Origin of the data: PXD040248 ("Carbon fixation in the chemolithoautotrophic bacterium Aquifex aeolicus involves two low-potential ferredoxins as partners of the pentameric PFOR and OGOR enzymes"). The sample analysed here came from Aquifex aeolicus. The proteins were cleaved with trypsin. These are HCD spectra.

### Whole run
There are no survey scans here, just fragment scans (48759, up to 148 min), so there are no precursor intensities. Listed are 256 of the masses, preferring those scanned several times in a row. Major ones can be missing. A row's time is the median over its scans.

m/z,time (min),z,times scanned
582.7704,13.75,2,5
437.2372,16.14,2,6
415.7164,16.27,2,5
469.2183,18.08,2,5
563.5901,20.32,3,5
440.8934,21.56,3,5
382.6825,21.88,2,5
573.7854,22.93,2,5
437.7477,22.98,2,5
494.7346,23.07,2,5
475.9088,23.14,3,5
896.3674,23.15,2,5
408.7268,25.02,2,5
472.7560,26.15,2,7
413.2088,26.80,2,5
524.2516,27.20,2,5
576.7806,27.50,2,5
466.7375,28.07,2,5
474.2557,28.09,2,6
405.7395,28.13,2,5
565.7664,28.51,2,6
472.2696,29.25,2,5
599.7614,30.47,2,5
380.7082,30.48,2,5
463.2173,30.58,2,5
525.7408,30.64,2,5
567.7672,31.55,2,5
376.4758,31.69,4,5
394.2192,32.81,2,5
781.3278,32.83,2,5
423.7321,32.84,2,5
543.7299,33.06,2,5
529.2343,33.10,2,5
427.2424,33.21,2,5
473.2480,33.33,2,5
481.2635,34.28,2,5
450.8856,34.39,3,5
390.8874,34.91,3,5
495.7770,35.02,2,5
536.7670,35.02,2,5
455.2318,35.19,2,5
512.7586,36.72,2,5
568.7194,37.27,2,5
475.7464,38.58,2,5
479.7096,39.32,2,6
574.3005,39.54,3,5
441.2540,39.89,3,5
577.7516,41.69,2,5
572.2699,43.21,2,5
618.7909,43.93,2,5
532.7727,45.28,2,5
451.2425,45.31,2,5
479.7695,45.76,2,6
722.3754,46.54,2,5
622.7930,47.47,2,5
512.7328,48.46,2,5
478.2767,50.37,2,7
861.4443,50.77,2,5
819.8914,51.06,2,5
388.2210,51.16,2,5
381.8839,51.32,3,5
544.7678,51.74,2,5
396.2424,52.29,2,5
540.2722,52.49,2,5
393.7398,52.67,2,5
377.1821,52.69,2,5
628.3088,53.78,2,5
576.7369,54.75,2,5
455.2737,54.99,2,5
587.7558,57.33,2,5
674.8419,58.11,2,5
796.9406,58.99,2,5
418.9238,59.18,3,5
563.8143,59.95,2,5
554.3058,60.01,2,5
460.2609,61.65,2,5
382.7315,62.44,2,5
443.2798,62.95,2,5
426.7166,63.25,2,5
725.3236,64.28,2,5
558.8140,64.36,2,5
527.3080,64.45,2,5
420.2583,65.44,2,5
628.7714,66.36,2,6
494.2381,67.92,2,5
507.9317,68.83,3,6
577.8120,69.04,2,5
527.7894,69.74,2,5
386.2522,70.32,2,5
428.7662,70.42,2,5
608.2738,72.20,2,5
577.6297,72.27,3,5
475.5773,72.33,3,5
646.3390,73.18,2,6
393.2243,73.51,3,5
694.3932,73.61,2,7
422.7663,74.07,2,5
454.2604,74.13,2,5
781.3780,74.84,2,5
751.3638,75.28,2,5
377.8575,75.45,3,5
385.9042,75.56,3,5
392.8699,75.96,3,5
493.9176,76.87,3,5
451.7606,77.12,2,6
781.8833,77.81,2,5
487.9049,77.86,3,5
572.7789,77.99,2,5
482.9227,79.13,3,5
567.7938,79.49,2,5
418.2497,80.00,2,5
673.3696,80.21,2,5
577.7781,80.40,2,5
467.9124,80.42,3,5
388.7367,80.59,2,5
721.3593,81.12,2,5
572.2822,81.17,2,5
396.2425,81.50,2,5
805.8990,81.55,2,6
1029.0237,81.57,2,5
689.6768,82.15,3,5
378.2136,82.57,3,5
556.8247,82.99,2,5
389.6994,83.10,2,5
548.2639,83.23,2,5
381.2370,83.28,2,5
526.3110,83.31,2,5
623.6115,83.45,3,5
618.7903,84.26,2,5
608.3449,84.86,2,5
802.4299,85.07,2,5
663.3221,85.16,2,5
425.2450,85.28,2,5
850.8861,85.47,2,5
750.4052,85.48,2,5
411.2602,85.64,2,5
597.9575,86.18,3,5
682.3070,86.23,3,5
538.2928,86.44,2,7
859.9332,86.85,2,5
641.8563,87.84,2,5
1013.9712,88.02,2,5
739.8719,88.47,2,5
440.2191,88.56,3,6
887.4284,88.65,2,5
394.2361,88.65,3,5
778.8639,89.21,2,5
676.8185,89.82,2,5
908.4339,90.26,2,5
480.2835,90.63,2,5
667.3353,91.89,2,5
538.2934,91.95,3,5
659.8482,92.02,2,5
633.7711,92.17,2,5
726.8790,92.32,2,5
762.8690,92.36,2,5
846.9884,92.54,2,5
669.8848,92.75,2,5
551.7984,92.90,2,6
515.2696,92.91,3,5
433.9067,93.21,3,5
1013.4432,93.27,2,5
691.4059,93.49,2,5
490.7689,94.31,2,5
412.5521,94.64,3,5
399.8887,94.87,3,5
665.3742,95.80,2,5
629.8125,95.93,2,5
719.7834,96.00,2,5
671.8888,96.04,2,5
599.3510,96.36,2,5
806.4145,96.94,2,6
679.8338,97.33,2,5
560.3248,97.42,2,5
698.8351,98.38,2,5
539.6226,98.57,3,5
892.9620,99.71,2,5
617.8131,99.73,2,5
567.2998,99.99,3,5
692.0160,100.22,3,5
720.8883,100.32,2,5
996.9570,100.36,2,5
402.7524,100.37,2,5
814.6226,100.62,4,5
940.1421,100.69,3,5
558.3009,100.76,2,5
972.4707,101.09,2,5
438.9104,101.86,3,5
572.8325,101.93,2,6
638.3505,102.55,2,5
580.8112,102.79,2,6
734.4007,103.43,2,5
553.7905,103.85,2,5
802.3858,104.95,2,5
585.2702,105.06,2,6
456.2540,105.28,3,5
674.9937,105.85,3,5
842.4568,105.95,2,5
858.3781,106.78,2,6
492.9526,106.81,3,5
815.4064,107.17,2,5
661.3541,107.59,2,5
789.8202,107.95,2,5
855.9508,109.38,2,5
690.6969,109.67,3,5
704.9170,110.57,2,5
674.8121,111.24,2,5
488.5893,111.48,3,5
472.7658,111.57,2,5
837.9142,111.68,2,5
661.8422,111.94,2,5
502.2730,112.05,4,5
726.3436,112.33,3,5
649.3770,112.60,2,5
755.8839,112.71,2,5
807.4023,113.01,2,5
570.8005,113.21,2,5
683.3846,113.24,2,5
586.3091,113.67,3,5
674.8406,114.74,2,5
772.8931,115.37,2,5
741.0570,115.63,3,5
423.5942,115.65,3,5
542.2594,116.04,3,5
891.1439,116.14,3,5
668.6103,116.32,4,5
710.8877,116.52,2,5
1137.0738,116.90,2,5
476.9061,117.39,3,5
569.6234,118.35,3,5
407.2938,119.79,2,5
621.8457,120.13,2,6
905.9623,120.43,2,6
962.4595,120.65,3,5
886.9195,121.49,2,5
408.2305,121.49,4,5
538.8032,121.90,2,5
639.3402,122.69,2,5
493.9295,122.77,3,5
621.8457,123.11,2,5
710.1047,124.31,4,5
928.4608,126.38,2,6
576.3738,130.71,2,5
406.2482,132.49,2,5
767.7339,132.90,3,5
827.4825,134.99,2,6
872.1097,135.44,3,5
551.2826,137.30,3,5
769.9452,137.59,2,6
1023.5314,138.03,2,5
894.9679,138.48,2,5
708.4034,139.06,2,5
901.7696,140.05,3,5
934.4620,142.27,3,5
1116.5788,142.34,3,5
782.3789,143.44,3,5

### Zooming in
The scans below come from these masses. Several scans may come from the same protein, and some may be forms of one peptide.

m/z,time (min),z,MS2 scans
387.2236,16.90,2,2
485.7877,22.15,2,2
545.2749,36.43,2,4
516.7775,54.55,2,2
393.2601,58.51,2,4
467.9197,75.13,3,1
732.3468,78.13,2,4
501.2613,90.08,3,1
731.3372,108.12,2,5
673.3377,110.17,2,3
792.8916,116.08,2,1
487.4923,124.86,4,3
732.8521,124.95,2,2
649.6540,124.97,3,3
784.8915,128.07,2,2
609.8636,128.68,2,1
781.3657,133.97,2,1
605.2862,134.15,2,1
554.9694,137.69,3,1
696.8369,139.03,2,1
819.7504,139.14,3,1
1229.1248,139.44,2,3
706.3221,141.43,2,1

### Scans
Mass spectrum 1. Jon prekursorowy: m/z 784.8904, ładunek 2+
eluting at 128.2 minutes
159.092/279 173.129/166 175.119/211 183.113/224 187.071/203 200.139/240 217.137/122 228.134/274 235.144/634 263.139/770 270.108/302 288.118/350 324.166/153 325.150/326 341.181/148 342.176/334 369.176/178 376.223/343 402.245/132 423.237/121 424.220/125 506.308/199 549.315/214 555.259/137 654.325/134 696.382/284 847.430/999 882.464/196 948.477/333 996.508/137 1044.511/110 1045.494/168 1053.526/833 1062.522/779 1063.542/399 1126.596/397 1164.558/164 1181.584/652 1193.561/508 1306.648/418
ID: YVLMNTPEDFIAR - 0.99
Fragment ions: y1+ at 175.119; a2+ at 235.144; b2+ at 263.139; b3+ at 376.223; y7++ at 424.220; y4+ at 506.308; y7+ at 847.430; y8+ at 948.477; y9-H2O+ at 1044.511; y9-NH3+ at 1045.494; y9+ at 1062.522; y10+ at 1193.561; y11+ at 1306.648
Probably co-isolated: GETVQGNWFFQVR [z=2] - b2+ at 187.071; b3+ at 288.118; y3+ at 402.245; y4+ at 549.315; y5+ at 696.382; y6+ at 882.464; y7+ at 996.508; y8+ at 1053.526; y9+ at 1181.584

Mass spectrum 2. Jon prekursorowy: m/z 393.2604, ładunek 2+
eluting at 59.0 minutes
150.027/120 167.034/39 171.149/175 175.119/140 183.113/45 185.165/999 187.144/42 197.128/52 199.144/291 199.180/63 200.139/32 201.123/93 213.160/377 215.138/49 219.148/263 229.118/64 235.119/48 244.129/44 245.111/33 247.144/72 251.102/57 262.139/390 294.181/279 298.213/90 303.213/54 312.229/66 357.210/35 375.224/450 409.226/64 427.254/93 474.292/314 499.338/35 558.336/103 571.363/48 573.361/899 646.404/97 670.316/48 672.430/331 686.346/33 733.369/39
ID: IVVVLDK - 0.99
Fragment ions: int. VV-CO at 171.149; a2+ at 185.165; int. VV at 199.144; int. LD-CO at 201.123; b2+ at 213.160; int. LD at 229.118; y2-H2O+ at 244.129; y2-NH3+ at 245.111; y2+ at 262.139; int. VVV at 298.213; b3+ at 312.229; y3-H2O+ at 357.210; y3+ at 375.224; int. VVLD at 427.254; y4+ at 474.292; y5+ at 573.361; y6+ at 672.430

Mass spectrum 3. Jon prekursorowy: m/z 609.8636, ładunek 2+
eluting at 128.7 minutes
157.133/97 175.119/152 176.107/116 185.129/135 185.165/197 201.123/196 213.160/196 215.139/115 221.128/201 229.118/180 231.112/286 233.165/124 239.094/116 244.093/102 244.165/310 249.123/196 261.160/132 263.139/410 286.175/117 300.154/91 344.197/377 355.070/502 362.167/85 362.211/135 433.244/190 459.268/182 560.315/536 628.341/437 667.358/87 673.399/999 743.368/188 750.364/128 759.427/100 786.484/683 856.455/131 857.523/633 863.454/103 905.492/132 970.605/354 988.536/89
ID: FTLAILTVQGR - 0.99
Fragment ions: int. LA-CO at 157.133; y1+ at 175.119; int. LA at 185.129; int. TV at 201.123; int. TL at 215.139; a2+ at 221.128; b2-H2O+ at 231.112; b2+ at 249.123; int. TLA at 286.175; b3-H2O+ at 344.197; b3+ at 362.211; b4+ at 433.244; y4+ at 459.268; y5+ at 560.315; y6+ at 673.399; y7+ at 786.484; y8+ at 857.523; y9+ at 970.605

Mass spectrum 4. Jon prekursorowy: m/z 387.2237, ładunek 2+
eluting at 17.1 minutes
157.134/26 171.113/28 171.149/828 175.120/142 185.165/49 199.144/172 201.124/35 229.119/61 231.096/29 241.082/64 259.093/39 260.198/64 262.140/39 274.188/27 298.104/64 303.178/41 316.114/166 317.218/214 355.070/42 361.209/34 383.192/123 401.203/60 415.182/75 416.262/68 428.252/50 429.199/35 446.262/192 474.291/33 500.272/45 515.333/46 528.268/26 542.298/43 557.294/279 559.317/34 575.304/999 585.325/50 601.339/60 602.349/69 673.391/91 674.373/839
ID: VVEEGIK - 0.95
Fragment ions: int. GI at 171.113; a2+ at 171.149; b2+ at 199.144; int. VE-CO at 201.124; int. VE at 229.119; int. EE-CO at 231.096; int. EE-H2O at 241.082; int. EE at 259.093; y2+ at 260.198; int. EEG-H2O at 298.104; int. EEG at 316.114; y3+ at 317.218; int. VEEG at 415.182; y4-H2O+ at 428.252; int. EEGI at 429.199; y4+ at 446.262; y5-H2O+ at 557.294; y5+ at 575.304; y6+ at 674.373

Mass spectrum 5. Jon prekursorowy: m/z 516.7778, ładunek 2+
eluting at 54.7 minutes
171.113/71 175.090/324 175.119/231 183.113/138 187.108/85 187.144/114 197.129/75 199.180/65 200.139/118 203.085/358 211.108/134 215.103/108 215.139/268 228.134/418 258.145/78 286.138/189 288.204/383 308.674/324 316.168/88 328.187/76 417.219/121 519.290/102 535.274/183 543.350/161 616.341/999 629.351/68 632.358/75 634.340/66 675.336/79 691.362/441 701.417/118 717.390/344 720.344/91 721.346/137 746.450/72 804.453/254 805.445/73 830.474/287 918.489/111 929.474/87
ID: AMLTPGVSTR - 0.99
Fragment ions: a2+ at 175.090; y1+ at 175.119; int. VS at 187.108; int. LT-CO at 187.144; int. LT-H2O at 197.129; b2+ at 203.085; int. LT at 215.139; y6++ at 308.674; b3+ at 316.168; b4+ at 417.219; y5+ at 519.290; y6+ at 616.341; y7+ at 717.390; y8+ at 830.474

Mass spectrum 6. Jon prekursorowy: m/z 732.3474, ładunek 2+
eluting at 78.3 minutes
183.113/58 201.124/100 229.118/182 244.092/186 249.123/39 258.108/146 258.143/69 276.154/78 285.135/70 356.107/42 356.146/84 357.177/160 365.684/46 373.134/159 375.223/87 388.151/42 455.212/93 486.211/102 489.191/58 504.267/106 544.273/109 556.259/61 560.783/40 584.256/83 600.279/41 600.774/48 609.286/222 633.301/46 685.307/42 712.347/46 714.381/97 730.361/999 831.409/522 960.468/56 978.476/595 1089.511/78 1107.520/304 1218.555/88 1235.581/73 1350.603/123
ID: IDQEFTPEEVEK - 0.99
Fragment ions: a2+ at 201.124; b2+ at 229.118; int. DQ at 244.092; int. FT at 249.123; int. QE at 258.108; y2-H2O+ at 258.143; y2+ at 276.154; int. PEE at 356.146; b3+ at 357.177; y6++ at 365.684; int. DQE at 373.134; y3+ at 375.223; int. PEEV at 455.212; y4+ at 504.267; int. PEEVE at 584.256; y10-H2O++ at 609.286; y6-H2O+ at 712.347; y6+ at 730.361; y7+ at 831.409; y8-H2O+ at 960.468; y8+ at 978.476; y9-H2O+ at 1089.511; y9+ at 1107.520; y10-NH3+ at 1218.555; y10+ at 1235.581; y11+ at 1350.603

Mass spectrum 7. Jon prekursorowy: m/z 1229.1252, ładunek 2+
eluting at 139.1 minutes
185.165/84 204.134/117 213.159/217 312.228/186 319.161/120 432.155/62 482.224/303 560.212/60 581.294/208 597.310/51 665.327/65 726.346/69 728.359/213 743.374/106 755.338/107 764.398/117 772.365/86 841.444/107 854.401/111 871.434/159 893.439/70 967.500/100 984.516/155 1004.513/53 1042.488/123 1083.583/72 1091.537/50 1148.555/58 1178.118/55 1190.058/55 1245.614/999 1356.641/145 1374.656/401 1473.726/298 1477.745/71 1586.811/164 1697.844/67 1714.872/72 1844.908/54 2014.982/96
ID: IVVMGNEQLVEPGSYLFVYDGK - 0.99
Fragment ions: a2+ at 185.165; y2+ at 204.134; b2+ at 213.159; b3+ at 312.228; y3+ at 319.161; int. MGNE at 432.155; y4+ at 482.224; y5+ at 581.294; b6-NH3+ at 597.310; int. PGSYLF at 665.327; b7-NH3+ at 726.346; y6+ at 728.359; b7+ at 743.374; y7+ at 841.444; b8-NH3+ at 854.401; b8+ at 871.434; b9-NH3+ at 967.500; b9+ at 984.516; y8+ at 1004.513; b10+ at 1083.583; y9+ at 1091.537; y10+ at 1148.555; y11+ at 1245.614; y12-H2O+ at 1356.641; y12+ at 1374.656; y13+ at 1473.726; y14+ at 1586.811; y15-NH3+ at 1697.844; y15+ at 1714.872; y18+ at 2014.982

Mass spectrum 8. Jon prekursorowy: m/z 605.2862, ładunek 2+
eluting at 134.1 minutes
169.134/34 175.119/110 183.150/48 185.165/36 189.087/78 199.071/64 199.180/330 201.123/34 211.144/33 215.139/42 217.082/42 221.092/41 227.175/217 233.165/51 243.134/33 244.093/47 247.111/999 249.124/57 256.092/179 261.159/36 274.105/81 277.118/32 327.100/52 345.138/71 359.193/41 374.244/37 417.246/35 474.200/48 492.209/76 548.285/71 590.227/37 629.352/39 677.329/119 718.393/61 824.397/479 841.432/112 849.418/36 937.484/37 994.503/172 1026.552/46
ID: LLFTQDMNPM - 0.65
Fragment ions: a2+ at 199.180; b2+ at 227.175; y2+ at 247.111; int. TQD at 345.138; b3+ at 374.244; int. FTQD at 492.209; b7+ at 849.418

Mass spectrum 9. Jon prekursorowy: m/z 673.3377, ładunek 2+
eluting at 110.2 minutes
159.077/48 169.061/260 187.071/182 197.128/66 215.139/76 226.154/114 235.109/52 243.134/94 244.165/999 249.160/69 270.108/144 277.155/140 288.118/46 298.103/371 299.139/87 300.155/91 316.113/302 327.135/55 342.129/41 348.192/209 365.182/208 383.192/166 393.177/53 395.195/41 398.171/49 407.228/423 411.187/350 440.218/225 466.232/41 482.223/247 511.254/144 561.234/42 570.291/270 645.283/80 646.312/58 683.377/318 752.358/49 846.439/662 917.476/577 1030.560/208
ID: EGELAYIYYPK - 0.99
Fragment ions: a2+ at 159.077; b2-H2O+ at 169.061; b2+ at 187.071; int. EL-CO at 215.139; y2-H2O+ at 226.154; int. AY at 235.109; int. EL at 243.134; y2+ at 244.165; int. YI-CO at 249.160; int. YI at 277.155; a3+ at 288.118; b3-H2O+ at 298.103; int. YY-CO at 299.139; int. GEL at 300.155; b3+ at 316.113; int. YY at 327.135; int. LAY at 348.192; y3+ at 407.228; b4-H2O+ at 411.187; int. YIY at 440.218; b5-H2O+ at 482.223; int. AYIY at 511.254; y4+ at 570.291; b6-H2O+ at 645.283; y5+ at 683.377; y6+ at 846.439; y7+ at 917.476; y8+ at 1030.560

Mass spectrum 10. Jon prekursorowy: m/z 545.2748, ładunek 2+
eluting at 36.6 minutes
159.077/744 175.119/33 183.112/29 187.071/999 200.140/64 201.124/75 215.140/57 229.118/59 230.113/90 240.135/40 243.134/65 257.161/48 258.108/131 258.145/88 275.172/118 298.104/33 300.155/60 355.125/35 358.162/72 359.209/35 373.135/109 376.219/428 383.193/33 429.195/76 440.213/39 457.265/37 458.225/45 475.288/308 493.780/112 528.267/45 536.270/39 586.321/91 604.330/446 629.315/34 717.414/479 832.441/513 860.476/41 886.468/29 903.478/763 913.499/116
ID: GEADLEVTQK - 0.99
Fragment ions: a2+ at 159.077; int. VT-H2O at 183.112; b2+ at 187.071; int. VT at 201.124; int. LE-CO at 215.140; int. DL at 229.118; a3+ at 230.113; int. LE at 243.134; y2-H2O+ at 257.161; b3+ at 258.108; y2-NH3+ at 258.145; y2+ at 275.172; int. ADL at 300.155; b4-H2O+ at 355.125; int. DLE at 358.162; y6++ at 359.209; b4+ at 373.135; y3+ at 376.219; int. EADL at 429.195; int. EVTQ at 458.225; y4+ at 475.288; precursor-H2O++ at 536.270; y5-H2O+ at 586.321; y5+ at 604.330; y6+ at 717.414; y7+ at 832.441; y8+ at 903.478

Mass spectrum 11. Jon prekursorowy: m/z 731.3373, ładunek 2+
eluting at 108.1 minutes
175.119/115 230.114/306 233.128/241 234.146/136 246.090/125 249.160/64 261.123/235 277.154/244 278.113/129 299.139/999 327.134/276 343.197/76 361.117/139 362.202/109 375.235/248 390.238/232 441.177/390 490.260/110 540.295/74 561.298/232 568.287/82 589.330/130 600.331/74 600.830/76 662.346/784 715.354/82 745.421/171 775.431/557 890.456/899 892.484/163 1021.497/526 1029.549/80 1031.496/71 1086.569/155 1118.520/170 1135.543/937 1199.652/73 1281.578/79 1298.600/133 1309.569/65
ID: YYNMDITADSLR - 0.99
Fragment ions: y1+ at 175.119; int. NM at 246.090; int. YN at 278.113; a2+ at 299.139; b2+ at 327.134; int. NMD at 361.117; y3+ at 375.235; b3+ at 441.177; y4+ at 490.260; y5+ at 561.298; y6+ at 662.346; y7+ at 775.431; y8+ at 890.456; y9+ at 1021.497; y10-NH3+ at 1118.520; y10+ at 1135.543; y11-NH3+ at 1281.578; y11+ at 1298.600

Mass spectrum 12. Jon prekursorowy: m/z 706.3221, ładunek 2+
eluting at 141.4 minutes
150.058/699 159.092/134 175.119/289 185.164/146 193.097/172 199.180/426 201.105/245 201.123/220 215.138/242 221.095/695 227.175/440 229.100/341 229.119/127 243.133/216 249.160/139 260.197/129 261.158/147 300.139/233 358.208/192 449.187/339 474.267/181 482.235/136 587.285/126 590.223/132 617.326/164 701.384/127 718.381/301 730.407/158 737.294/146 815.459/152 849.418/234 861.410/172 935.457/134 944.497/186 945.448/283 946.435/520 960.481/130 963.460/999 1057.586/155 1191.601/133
ID: LLFTQDMNPMAM - 0.99
Fragment ions: y1+ at 150.058; a2+ at 199.180; int. PM-CO at 201.105; y2+ at 221.095; b2+ at 227.175; int. PM at 229.100; int. LF at 261.158; int. PMA at 300.139; y4+ at 449.187; b6+ at 718.381; b7+ at 849.418; b8-H2O+ at 945.448; b8-NH3+ at 946.435; b8+ at 963.460

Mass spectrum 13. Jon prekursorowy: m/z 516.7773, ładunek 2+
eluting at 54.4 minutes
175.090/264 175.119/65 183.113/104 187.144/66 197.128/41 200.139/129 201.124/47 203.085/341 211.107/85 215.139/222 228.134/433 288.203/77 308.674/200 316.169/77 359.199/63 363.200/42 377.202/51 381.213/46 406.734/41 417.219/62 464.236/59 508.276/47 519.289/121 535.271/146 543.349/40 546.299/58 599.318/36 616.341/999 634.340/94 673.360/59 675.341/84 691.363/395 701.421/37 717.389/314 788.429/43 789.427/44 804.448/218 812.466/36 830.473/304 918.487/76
Same precursor as scan 5 and at about the same time. Recurring here: scan 5's b3+, b4+, y1+, y5+, y6+, y6++, y7+ and y8+.
ID: AMLTPGVSTR - 0.99
Fragment ions: a2+ at 175.090; y1+ at 175.119; int. LT-CO at 187.144; int. LT-H2O at 197.128; b2+ at 203.085; int. LT at 215.139; y6++ at 308.674; b3+ at 316.169; y7++ at 359.199; y3+ at 363.200; y8-H2O++ at 406.734; b4+ at 417.219; y5+ at 519.289; y6-NH3+ at 599.318; y6+ at 616.341; y7+ at 717.389; y8-H2O+ at 812.466; y8+ at 830.473

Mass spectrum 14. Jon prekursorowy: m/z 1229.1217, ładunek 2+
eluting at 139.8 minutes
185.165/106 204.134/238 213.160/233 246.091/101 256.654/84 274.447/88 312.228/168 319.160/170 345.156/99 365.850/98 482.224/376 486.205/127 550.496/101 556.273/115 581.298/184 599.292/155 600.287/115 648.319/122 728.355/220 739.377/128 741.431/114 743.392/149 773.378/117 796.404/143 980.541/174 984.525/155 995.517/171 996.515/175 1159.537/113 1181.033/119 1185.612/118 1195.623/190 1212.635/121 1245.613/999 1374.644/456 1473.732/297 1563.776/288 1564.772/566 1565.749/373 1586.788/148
Same precursor as scan 7. Shared peaks include that scan's y3+, y4+, y5+, y6+, y11+, y12+, y13+ and y14+.
ID: IVVMGNEQLVEPGSYLFVYDGK - 0.99
Fragment ions: a2+ at 185.165; y2+ at 204.134; b2+ at 213.160; b3+ at 312.228; y3+ at 319.160; y4+ at 482.224; y5+ at 581.298; y6+ at 728.355; b9+ at 984.525; b11-NH3+ at 1195.623; b11+ at 1212.635; y11+ at 1245.613; y12+ at 1374.644; y13+ at 1473.732; y14+ at 1586.788

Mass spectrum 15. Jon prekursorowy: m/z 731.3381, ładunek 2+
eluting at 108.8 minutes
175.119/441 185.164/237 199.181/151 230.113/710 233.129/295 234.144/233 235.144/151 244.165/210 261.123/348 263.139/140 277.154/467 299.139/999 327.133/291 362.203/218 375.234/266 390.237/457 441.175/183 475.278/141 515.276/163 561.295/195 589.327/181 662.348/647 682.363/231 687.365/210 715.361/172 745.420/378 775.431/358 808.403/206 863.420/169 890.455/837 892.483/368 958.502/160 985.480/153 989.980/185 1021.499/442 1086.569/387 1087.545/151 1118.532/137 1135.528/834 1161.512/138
The same precursor as scan 11. The peaks in common include scan 11's y1+, y3+, y5+, y6+, y7+, y8+, y9+ and y10+.
ID: YYNMDITADSLR - 0.99
Fragment ions: y1+ at 175.119; a2+ at 299.139; b2+ at 327.133; y3+ at 375.234; b3+ at 441.175; y5+ at 561.295; y6+ at 662.348; y7+ at 775.431; y8+ at 890.455; y9+ at 1021.499; y10+ at 1135.528

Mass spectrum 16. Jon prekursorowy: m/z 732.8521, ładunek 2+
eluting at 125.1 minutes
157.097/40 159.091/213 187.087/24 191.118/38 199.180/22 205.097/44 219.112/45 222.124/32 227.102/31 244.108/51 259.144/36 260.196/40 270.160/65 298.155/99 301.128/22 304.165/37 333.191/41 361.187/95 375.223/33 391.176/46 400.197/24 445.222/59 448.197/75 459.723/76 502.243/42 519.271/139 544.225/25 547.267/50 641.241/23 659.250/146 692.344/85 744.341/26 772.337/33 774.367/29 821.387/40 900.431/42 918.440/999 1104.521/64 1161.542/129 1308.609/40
ID: GVFGWPESTEDLK - 0.99
Fragment ions: b2+ at 157.097; immonium W at 159.091; int. FG at 205.097; int. PE at 227.102; int. GW at 244.108; y2+ at 260.196; b3+ at 304.165; a4+ at 333.191; b4+ at 361.187; y3+ at 375.223; int. FGW at 391.176; y8++ at 459.723; a5+ at 519.271; int. PESTE at 544.225; b5+ at 547.267; int. PESTED at 659.250; y6+ at 692.344; y7+ at 821.387; y8-H2O+ at 900.431; y8+ at 918.440; y9+ at 1104.521; y10+ at 1161.542; y11+ at 1308.609

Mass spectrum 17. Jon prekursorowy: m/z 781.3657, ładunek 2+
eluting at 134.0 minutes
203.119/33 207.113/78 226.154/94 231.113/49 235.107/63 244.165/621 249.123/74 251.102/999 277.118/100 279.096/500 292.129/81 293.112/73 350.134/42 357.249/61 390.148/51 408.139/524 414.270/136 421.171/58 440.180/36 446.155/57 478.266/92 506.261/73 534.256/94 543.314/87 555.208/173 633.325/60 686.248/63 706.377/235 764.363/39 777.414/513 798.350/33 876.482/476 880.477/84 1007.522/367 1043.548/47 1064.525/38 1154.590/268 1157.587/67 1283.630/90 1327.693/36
ID: DYEFMVAYEGLPK - 0.99
Fragment ions: int. MV-CO at 203.119; int. AY-CO at 207.113; y2-H2O+ at 226.154; int. MV at 231.113; int. AY at 235.107; y2+ at 244.165; int. EF-CO at 249.123; a2+ at 251.102; int. EF at 277.118; b2+ at 279.096; int. YE at 293.112; int. YEG at 350.134; y3+ at 357.249; b3+ at 408.139; y4+ at 414.270; int. AYEG at 421.171; int. YEF at 440.180; y5+ at 543.314; b4+ at 555.208; b5+ at 686.248; y6+ at 706.377; y7+ at 777.414; y8+ at 876.482; y9+ at 1007.522; y10+ at 1154.590; y11+ at 1283.630

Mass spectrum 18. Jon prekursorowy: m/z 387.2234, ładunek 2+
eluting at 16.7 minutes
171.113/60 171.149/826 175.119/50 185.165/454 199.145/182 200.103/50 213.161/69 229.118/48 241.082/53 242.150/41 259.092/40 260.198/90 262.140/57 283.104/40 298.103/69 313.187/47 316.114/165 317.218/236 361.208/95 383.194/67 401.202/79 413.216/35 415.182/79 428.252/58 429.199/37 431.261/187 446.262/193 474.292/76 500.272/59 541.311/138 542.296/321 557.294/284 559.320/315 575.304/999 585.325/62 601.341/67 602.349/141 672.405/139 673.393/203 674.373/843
Same precursor as scan 4 and at about the same time. Recurring here: scan 4's b2+, y2+, y3+, y4+, y5+ and y6+.
ID: VVEEGIK - 0.95
Fragment ions: int. GI at 171.113; a2+ at 171.149; b2+ at 199.145; int. VE at 229.118; int. EE-H2O at 241.082; int. EE at 259.092; y2+ at 260.198; int. EEG-H2O at 298.103; int. EEG at 316.114; y3+ at 317.218; int. VEEG at 415.182; y4-H2O+ at 428.252; int. EEGI at 429.199; y4+ at 446.262; y5-H2O+ at 557.294; y5+ at 575.304; y6+ at 674.373

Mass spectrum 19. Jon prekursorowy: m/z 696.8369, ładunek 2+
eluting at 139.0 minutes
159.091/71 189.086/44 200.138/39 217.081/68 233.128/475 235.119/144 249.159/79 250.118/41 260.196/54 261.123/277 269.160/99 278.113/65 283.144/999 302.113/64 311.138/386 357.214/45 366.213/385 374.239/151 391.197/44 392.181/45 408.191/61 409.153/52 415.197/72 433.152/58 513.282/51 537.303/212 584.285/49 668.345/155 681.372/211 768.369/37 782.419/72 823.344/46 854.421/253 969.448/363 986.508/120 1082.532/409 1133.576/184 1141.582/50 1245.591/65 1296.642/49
ID: FYLDWMYNLK - 0.99
Fragment ions: immonium W at 159.091; int. YN-CO at 250.118; y2+ at 260.196; int. YN at 278.113; a2+ at 283.144; int. DW at 302.113; b2+ at 311.138; y3-NH3+ at 357.214; y3+ at 374.239; int. YNL at 391.197; int. YLD at 392.181; int. MYN at 409.153; int. LDW at 415.197; int. DWM at 433.152; y4+ at 537.303; y5+ at 668.345; y6+ at 854.421; y7+ at 969.448; y8+ at 1082.532; y9+ at 1245.591

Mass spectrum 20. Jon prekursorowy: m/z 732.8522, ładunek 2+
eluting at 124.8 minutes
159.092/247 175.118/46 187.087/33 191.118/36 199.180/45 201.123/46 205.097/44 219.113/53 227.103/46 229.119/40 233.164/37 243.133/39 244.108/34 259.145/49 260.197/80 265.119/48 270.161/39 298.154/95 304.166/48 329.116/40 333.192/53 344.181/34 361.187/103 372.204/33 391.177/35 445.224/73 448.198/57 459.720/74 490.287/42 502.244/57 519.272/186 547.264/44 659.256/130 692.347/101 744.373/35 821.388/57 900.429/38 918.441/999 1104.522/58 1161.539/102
Same precursor as scan 16 and at about the same time. The peaks in common include scan 16's b5+, y2+, y6+, y7+, y8+, y8++, y9+ and y10+.
ID: GVFGWPESTEDLK - 0.98
Fragment ions: immonium W at 159.092; int. DL-CO at 201.123; int. FG at 205.097; int. PE at 227.103; int. DL at 229.119; int. GW at 244.108; y2+ at 260.197; b3+ at 304.166; a4+ at 333.192; b4+ at 361.187; int. FGW at 391.177; y8++ at 459.720; a5+ at 519.272; b5+ at 547.264; int. PESTED at 659.256; y6+ at 692.347; y7+ at 821.388; y8-H2O+ at 900.429; y8+ at 918.441; y9+ at 1104.522; y10+ at 1161.539

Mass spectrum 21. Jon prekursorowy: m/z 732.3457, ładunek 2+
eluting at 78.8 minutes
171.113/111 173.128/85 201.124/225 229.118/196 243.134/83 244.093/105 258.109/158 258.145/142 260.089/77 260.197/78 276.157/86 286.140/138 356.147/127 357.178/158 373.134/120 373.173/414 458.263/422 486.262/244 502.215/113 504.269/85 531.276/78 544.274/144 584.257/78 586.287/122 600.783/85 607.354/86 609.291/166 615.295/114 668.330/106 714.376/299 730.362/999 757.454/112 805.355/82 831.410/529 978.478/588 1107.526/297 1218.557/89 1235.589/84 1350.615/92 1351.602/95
Same precursor as scan 6. Shared peaks include that scan's y2+, y4+, y6+, y7+, y8+, y9+, y10+ and y11+.
ID: IDQEFTPEEVEK - 0.99
Fragment ions: a2+ at 201.124; b2+ at 229.118; int. DQ at 244.093; int. QE at 258.109; y2-H2O+ at 258.145; y2+ at 276.157; int. PEE at 356.147; b3+ at 357.178; int. DQE at 373.134; y4-H2O+ at 486.262; y4+ at 504.269; int. PEEVE at 584.257; y10-H2O++ at 609.291; y5-H2O+ at 615.295; y6+ at 730.362; y7+ at 831.410; y8+ at 978.478; y9+ at 1107.526; y10-NH3+ at 1218.557; y10+ at 1235.589; y11+ at 1350.615

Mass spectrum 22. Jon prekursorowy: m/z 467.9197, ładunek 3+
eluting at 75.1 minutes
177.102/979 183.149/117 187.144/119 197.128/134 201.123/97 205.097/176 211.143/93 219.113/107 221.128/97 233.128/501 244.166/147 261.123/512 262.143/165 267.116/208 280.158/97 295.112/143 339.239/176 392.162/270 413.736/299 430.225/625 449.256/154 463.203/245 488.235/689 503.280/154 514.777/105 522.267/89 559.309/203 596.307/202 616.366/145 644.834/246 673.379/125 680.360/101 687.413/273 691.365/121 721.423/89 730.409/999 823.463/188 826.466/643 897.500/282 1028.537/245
ID: IPYMAPLKPEDK - 0.99
Fragment ions: a2+ at 183.149; b2+ at 211.143; y2+ at 262.143; int. PLK at 339.239; int. PYM at 392.162; y7++ at 413.736; y11+++ at 430.225; y8++ at 449.256; int. PYMA at 463.203; y4+ at 488.235; y9++ at 514.777; y10++ at 596.307; y11++ at 644.834; int. PLKPED at 680.360; y7+ at 826.466; y8+ at 897.500; y9+ at 1028.537

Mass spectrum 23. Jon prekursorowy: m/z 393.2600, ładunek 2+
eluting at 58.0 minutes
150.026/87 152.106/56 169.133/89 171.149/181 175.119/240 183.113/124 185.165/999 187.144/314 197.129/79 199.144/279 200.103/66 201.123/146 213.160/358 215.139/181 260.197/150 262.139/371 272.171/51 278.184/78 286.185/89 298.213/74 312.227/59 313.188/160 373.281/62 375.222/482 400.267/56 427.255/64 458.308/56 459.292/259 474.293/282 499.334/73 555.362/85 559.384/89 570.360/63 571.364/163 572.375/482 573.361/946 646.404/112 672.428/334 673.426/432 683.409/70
The same precursor as scan 2. Shared peaks include scan 2's b2+, b3+, y2+, y3+, y4+, y5+ and y6+.
ID: IVVVLDK - 0.99
Fragment ions: int. VV-CO at 171.149; a2+ at 185.165; int. VV at 199.144; b2+ at 213.160; y2+ at 262.139; int. VVV at 298.213; b3+ at 312.227; y3+ at 375.222; int. VVLD at 427.255; y4+ at 474.293; y5+ at 573.361; y6+ at 672.428

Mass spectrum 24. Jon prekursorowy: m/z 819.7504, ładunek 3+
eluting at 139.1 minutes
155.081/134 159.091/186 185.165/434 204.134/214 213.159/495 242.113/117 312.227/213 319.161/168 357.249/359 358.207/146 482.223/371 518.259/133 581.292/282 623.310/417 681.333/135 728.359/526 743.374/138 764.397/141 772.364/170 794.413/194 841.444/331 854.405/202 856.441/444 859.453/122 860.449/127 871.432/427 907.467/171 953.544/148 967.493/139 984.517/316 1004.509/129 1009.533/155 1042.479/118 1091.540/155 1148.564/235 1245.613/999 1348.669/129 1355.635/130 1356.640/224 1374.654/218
Same neutral mass as scan 14, in a different charge state. The peaks in common include scan 14's b9+, y2+, y3+, y4+, y5+, y6+, y11+ and y12+.
ID: IVVMGNEQLVEPGSYLFVYDGK - 0.99
Fragment ions: int. PG at 155.081; a2+ at 185.165; y2+ at 204.134; b2+ at 213.159; int. PGS at 242.113; b3+ at 312.227; y3+ at 319.161; y4+ at 482.223; int. PGSYL at 518.259; y5+ at 581.292; y11++ at 623.310; y6+ at 728.359; b7+ at 743.374; y7+ at 841.444; b8-NH3+ at 854.405; b8+ at 871.432; b9-NH3+ at 967.493; b9+ at 984.517; y8+ at 1004.509; y9+ at 1091.540; y10+ at 1148.564; y11+ at 1245.613; y12-H2O+ at 1356.640; y12+ at 1374.654

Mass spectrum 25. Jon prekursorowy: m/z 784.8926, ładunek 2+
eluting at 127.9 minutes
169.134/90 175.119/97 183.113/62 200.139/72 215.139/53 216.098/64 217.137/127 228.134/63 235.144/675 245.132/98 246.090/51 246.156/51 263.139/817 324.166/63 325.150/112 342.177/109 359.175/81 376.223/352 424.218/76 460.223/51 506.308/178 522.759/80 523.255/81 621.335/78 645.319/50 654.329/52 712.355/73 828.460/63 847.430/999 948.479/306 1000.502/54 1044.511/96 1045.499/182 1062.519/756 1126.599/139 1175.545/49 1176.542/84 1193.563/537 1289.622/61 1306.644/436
Same precursor as scan 1 and at about the same time. Shared peaks include that scan's y1+, y4+, y7+, y7++, y8+, y9+, y10+ and y11+.
ID: YVLMNTPEDFIAR - 0.99
Fragment ions: y1+ at 175.119; int. NT at 216.098; a2+ at 235.144; b2-H2O+ at 245.132; int. MN at 246.090; y2+ at 246.156; b2+ at 263.139; int. LMN at 359.175; b3+ at 376.223; y7++ at 424.218; int. LMNT at 460.223; y4+ at 506.308; y9-H2O++ at 522.759; y9-NH3++ at 523.255; y5+ at 621.335; y11-NH3++ at 645.319; y7+ at 847.430; y8+ at 948.479; y9-H2O+ at 1044.511; y9-NH3+ at 1045.499; y9+ at 1062.519; y10-H2O+ at 1175.545; y10-NH3+ at 1176.542; y10+ at 1193.563; y11-NH3+ at 1289.622; y11+ at 1306.644

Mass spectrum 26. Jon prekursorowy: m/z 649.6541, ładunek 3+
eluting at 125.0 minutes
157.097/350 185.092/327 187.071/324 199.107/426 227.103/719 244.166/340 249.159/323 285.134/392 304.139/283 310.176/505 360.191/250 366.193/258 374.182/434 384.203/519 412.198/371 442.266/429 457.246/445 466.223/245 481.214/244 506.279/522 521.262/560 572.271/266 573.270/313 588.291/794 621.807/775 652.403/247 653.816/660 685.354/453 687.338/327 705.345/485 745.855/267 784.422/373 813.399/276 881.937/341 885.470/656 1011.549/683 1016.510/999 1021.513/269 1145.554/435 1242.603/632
ID: SPHFVHPEMTVLDFYK - 0.99
Fragment ions: a2+ at 157.097; b2+ at 185.092; int. PE-CO at 199.107; int. PE at 227.103; int. HF at 285.134; b3-H2O+ at 304.139; y2+ at 310.176; y6-NH3++ at 384.203; y3+ at 457.246; b8++ at 466.223; int. HFVH at 521.262; y4+ at 572.271; y14+++ at 588.291; y10++ at 621.807; y5+ at 685.354; b6-H2O+ at 687.338; b6+ at 705.345; b13++ at 745.855; y6+ at 784.422; y13++ at 813.399; y14++ at 881.937; y7+ at 885.470; y8+ at 1016.510; y9+ at 1145.554; y10+ at 1242.603

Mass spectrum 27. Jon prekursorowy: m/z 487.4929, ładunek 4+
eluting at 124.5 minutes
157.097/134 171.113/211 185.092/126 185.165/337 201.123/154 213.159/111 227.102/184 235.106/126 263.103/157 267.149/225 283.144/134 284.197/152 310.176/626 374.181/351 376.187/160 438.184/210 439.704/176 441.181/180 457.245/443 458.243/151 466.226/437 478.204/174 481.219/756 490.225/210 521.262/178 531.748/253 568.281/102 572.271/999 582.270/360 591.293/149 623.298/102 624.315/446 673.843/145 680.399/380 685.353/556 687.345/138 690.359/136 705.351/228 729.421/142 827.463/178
The same neutral mass as scan 26, at another charge and at about the same time. Recurring here: scan 26's b2+, b6+, b8++, y2+, y3+, y4+ and y5+.
ID: SPHFVHPEMTVLDFYK - 0.99
Fragment ions: a2+ at 157.097; b2+ at 185.092; int. VL-CO at 185.165; int. TV at 201.123; int. VL at 213.159; int. PE at 227.102; int. DF-CO at 235.106; int. DF at 263.103; y2+ at 310.176; int. LDF at 376.187; y3+ at 457.245; b8++ at 466.226; int. HFVH at 521.262; b9++ at 531.748; y4+ at 572.271; b10++ at 582.270; y5+ at 685.353; b6-H2O+ at 687.345; b6+ at 705.351

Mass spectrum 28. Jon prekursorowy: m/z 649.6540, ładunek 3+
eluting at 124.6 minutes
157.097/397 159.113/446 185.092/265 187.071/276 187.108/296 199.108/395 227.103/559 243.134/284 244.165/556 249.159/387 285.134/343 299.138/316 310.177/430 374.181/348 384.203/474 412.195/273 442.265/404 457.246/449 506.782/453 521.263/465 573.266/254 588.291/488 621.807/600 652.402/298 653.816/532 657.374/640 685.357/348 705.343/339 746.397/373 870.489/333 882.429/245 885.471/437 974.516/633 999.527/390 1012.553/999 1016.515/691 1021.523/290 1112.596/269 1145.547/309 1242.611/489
Same precursor as scan 26 and at about the same time. Shared peaks include scan 26's y3+, y5+, y7+, y8+, y9+, y10+, y10++ and y14+++.
ID: SPHFVHPEMTVLDFYK - 0.99
Fragment ions: a2+ at 157.097; b2+ at 185.092; y2+ at 310.177; y6-NH3++ at 384.203; y3+ at 457.246; int. HFVH at 521.263; b10-H2O++ at 573.266; y14+++ at 588.291; y10++ at 621.807; y5+ at 685.357; b6+ at 705.343; y7+ at 885.471; y8+ at 1016.515; y9+ at 1145.547; y10+ at 1242.611

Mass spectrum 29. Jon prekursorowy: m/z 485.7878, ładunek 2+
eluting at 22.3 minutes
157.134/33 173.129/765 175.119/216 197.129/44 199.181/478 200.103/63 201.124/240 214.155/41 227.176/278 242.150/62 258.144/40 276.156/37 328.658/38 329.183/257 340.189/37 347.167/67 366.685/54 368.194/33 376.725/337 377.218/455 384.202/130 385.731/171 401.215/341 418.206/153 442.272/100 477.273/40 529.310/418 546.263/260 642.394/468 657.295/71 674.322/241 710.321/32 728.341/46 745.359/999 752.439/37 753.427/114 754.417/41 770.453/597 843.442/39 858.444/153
ID: SIQIKPER - 0.99
Fragment ions: a2+ at 173.129; y1+ at 175.119; b2+ at 201.124; int. IQ-CO at 214.155; int. IQ at 242.150; b3+ at 329.183; y6-H2O++ at 376.725; y6-NH3++ at 377.218; y6++ at 385.731; y3+ at 401.215; b4+ at 442.272; precursor-NH3++ at 477.273; y4+ at 529.310; y5+ at 642.394; y6-H2O+ at 752.439; y6-NH3+ at 753.427; y6+ at 770.453
Probably co-isolated: LLAQQAGDR [z=2] - b2+ at 227.176; y3+ at 347.167; y4+ at 418.206; y5+ at 546.263; y6+ at 674.322; y7+ at 745.359; y8+ at 858.444

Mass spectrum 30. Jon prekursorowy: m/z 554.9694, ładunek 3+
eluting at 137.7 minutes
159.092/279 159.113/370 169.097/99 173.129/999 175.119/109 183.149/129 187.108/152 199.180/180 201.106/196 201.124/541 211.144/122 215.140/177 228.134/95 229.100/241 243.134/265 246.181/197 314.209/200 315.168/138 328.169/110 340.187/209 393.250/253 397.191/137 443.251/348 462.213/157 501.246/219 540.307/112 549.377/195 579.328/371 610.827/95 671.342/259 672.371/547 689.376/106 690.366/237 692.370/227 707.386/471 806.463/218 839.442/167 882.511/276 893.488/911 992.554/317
ID: TVIEPMVSVQWFVK - 0.99
Fragment ions: immonium W at 159.092; int. VS-CO at 159.113; int. VS-H2O at 169.097; a2+ at 173.129; int. VS at 187.108; int. PM-CO at 201.106; b2+ at 201.124; int. IE-CO at 215.140; int. VQ at 228.134; int. PM at 229.100; int. IE at 243.134; y2+ at 246.181; b3+ at 314.209; int. SVQ at 315.168; int. PMV at 328.169; int. IEP at 340.187; y3+ at 393.250; b4+ at 443.251; int. QWF at 462.213; int. SVQW at 501.246; b5+ at 540.307; y4+ at 579.328; y10++ at 610.827; b6+ at 671.342; y5-NH3+ at 690.366; y5+ at 707.386; y6+ at 806.463; b8-H2O+ at 839.442; y7+ at 893.488; y8+ at 992.554

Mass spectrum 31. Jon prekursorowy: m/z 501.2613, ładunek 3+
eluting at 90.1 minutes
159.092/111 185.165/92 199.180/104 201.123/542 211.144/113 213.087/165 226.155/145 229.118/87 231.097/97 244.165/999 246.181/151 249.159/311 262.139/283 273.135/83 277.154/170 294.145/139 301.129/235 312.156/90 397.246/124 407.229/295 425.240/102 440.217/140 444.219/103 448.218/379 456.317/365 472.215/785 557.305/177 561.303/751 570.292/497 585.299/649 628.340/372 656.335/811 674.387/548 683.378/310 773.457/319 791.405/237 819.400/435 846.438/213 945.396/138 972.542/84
Compared with scan 9, the neutral mass is about 156.10 Da heavier. Recurring here: that scan's y2+, y3+, y4+, y5+ and y6+. Shifted by that mass: that scan's b3+ to 472.215 (b4+ here).
ID: REGELAYIYYPK - 0.99
Fragment ions: y2-H2O+ at 226.155; y2+ at 244.165; int. YI-CO at 249.159; int. YI at 277.154; y3+ at 407.229; int. YIY at 440.217; a4+ at 444.219; b4+ at 472.215; a5+ at 557.305; y4+ at 570.292; b5+ at 585.299; a6+ at 628.340; b6+ at 656.335; y5+ at 683.378; a7+ at 791.405; b7+ at 819.400; y6+ at 846.438

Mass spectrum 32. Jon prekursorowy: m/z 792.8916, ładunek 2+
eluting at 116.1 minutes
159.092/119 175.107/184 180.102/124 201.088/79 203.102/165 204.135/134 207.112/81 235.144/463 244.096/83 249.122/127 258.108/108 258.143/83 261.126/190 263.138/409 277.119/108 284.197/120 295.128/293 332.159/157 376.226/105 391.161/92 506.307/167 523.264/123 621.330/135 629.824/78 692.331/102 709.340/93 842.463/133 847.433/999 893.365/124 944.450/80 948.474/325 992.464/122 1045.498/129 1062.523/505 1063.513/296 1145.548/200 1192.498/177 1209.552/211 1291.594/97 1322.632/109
Relative to scan 25, this peptide measures about 16.00 Da heavier. Recurring here: scan 25's b2+, b3+, y4+, y5+, y7+, y8+ and y9+. Shifted by that mass: that scan's y10+ to 1209.552, y11+ to 1322.632.
ID: YVLM(+15.99)NTPEDFIAR - 0.99
Fragment ions: a2+ at 235.144; int. LM(+15.99) at 261.126; b2+ at 263.138; b3+ at 376.226; y4+ at 506.307; b4+ at 523.264; y5+ at 621.330; y7+ at 847.433; y8+ at 948.474; y9-NH3+ at 1045.498; y9+ at 1062.523; y10-CH4SO+ at 1145.548; y10+ at 1209.552; y11+ at 1322.632

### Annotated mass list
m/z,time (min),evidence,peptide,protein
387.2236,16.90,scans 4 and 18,VVEEGIK,valS
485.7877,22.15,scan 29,SIQIKPER,valS
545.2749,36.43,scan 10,GEADLEVTQK,valS
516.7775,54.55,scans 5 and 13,AMLTPGVSTR,valS
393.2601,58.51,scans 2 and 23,IVVVLDK,valS
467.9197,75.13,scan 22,IPYMAPLKPEDK,valS
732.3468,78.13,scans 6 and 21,IDQEFTPEEVEK,valS
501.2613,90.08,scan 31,REGELAYIYYPK,valS
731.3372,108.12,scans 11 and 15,YYNMDITADSLR,valS
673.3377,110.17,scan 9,EGELAYIYYPK,valS
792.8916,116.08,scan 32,YVLM(+15.99)NTPEDFIAR,valS
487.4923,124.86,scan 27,SPHFVHPEMTVLDFYK,valS
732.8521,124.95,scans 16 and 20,GVFGWPESTEDLK,valS
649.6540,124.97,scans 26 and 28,SPHFVHPEMTVLDFYK,valS
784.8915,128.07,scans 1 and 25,YVLMNTPEDFIAR,valS
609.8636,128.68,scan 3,FTLAILTVQGR,valS
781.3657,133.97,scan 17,DYEFMVAYEGLPK,valS
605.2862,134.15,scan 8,LLFTQDMNPM (uncertain),"valS, if the peptide is right"
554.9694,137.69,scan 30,TVIEPMVSVQWFVK,valS
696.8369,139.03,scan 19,FYLDWMYNLK,valS
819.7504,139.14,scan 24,IVVMGNEQLVEPGSYLFVYDGK,valS
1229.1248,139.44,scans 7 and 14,IVVMGNEQLVEPGSYLFVYDGK,valS
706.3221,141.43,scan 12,LLFTQDMNPMAM,valS

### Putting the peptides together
- Scans 1, 2, 3, 4, 5, 6, 7, 9, 10, 11, 12, 13, 14, 15, 16, 17, 18, 19, 20, 21, 22, 23, 24, 25, 26, 27, 28, 29, 30, 31 and 32: 19 peptides of Valine--tRNA ligase (valS, O67411). These scans cover residues 365-378, 391-397, 428-434, 443-454, 472-506, 527-544, 565-574, 624-635, 639-654, 661-692, 737-749, 825-835 and 860-884 of its 1165 residues. Scan 8 may belong here too.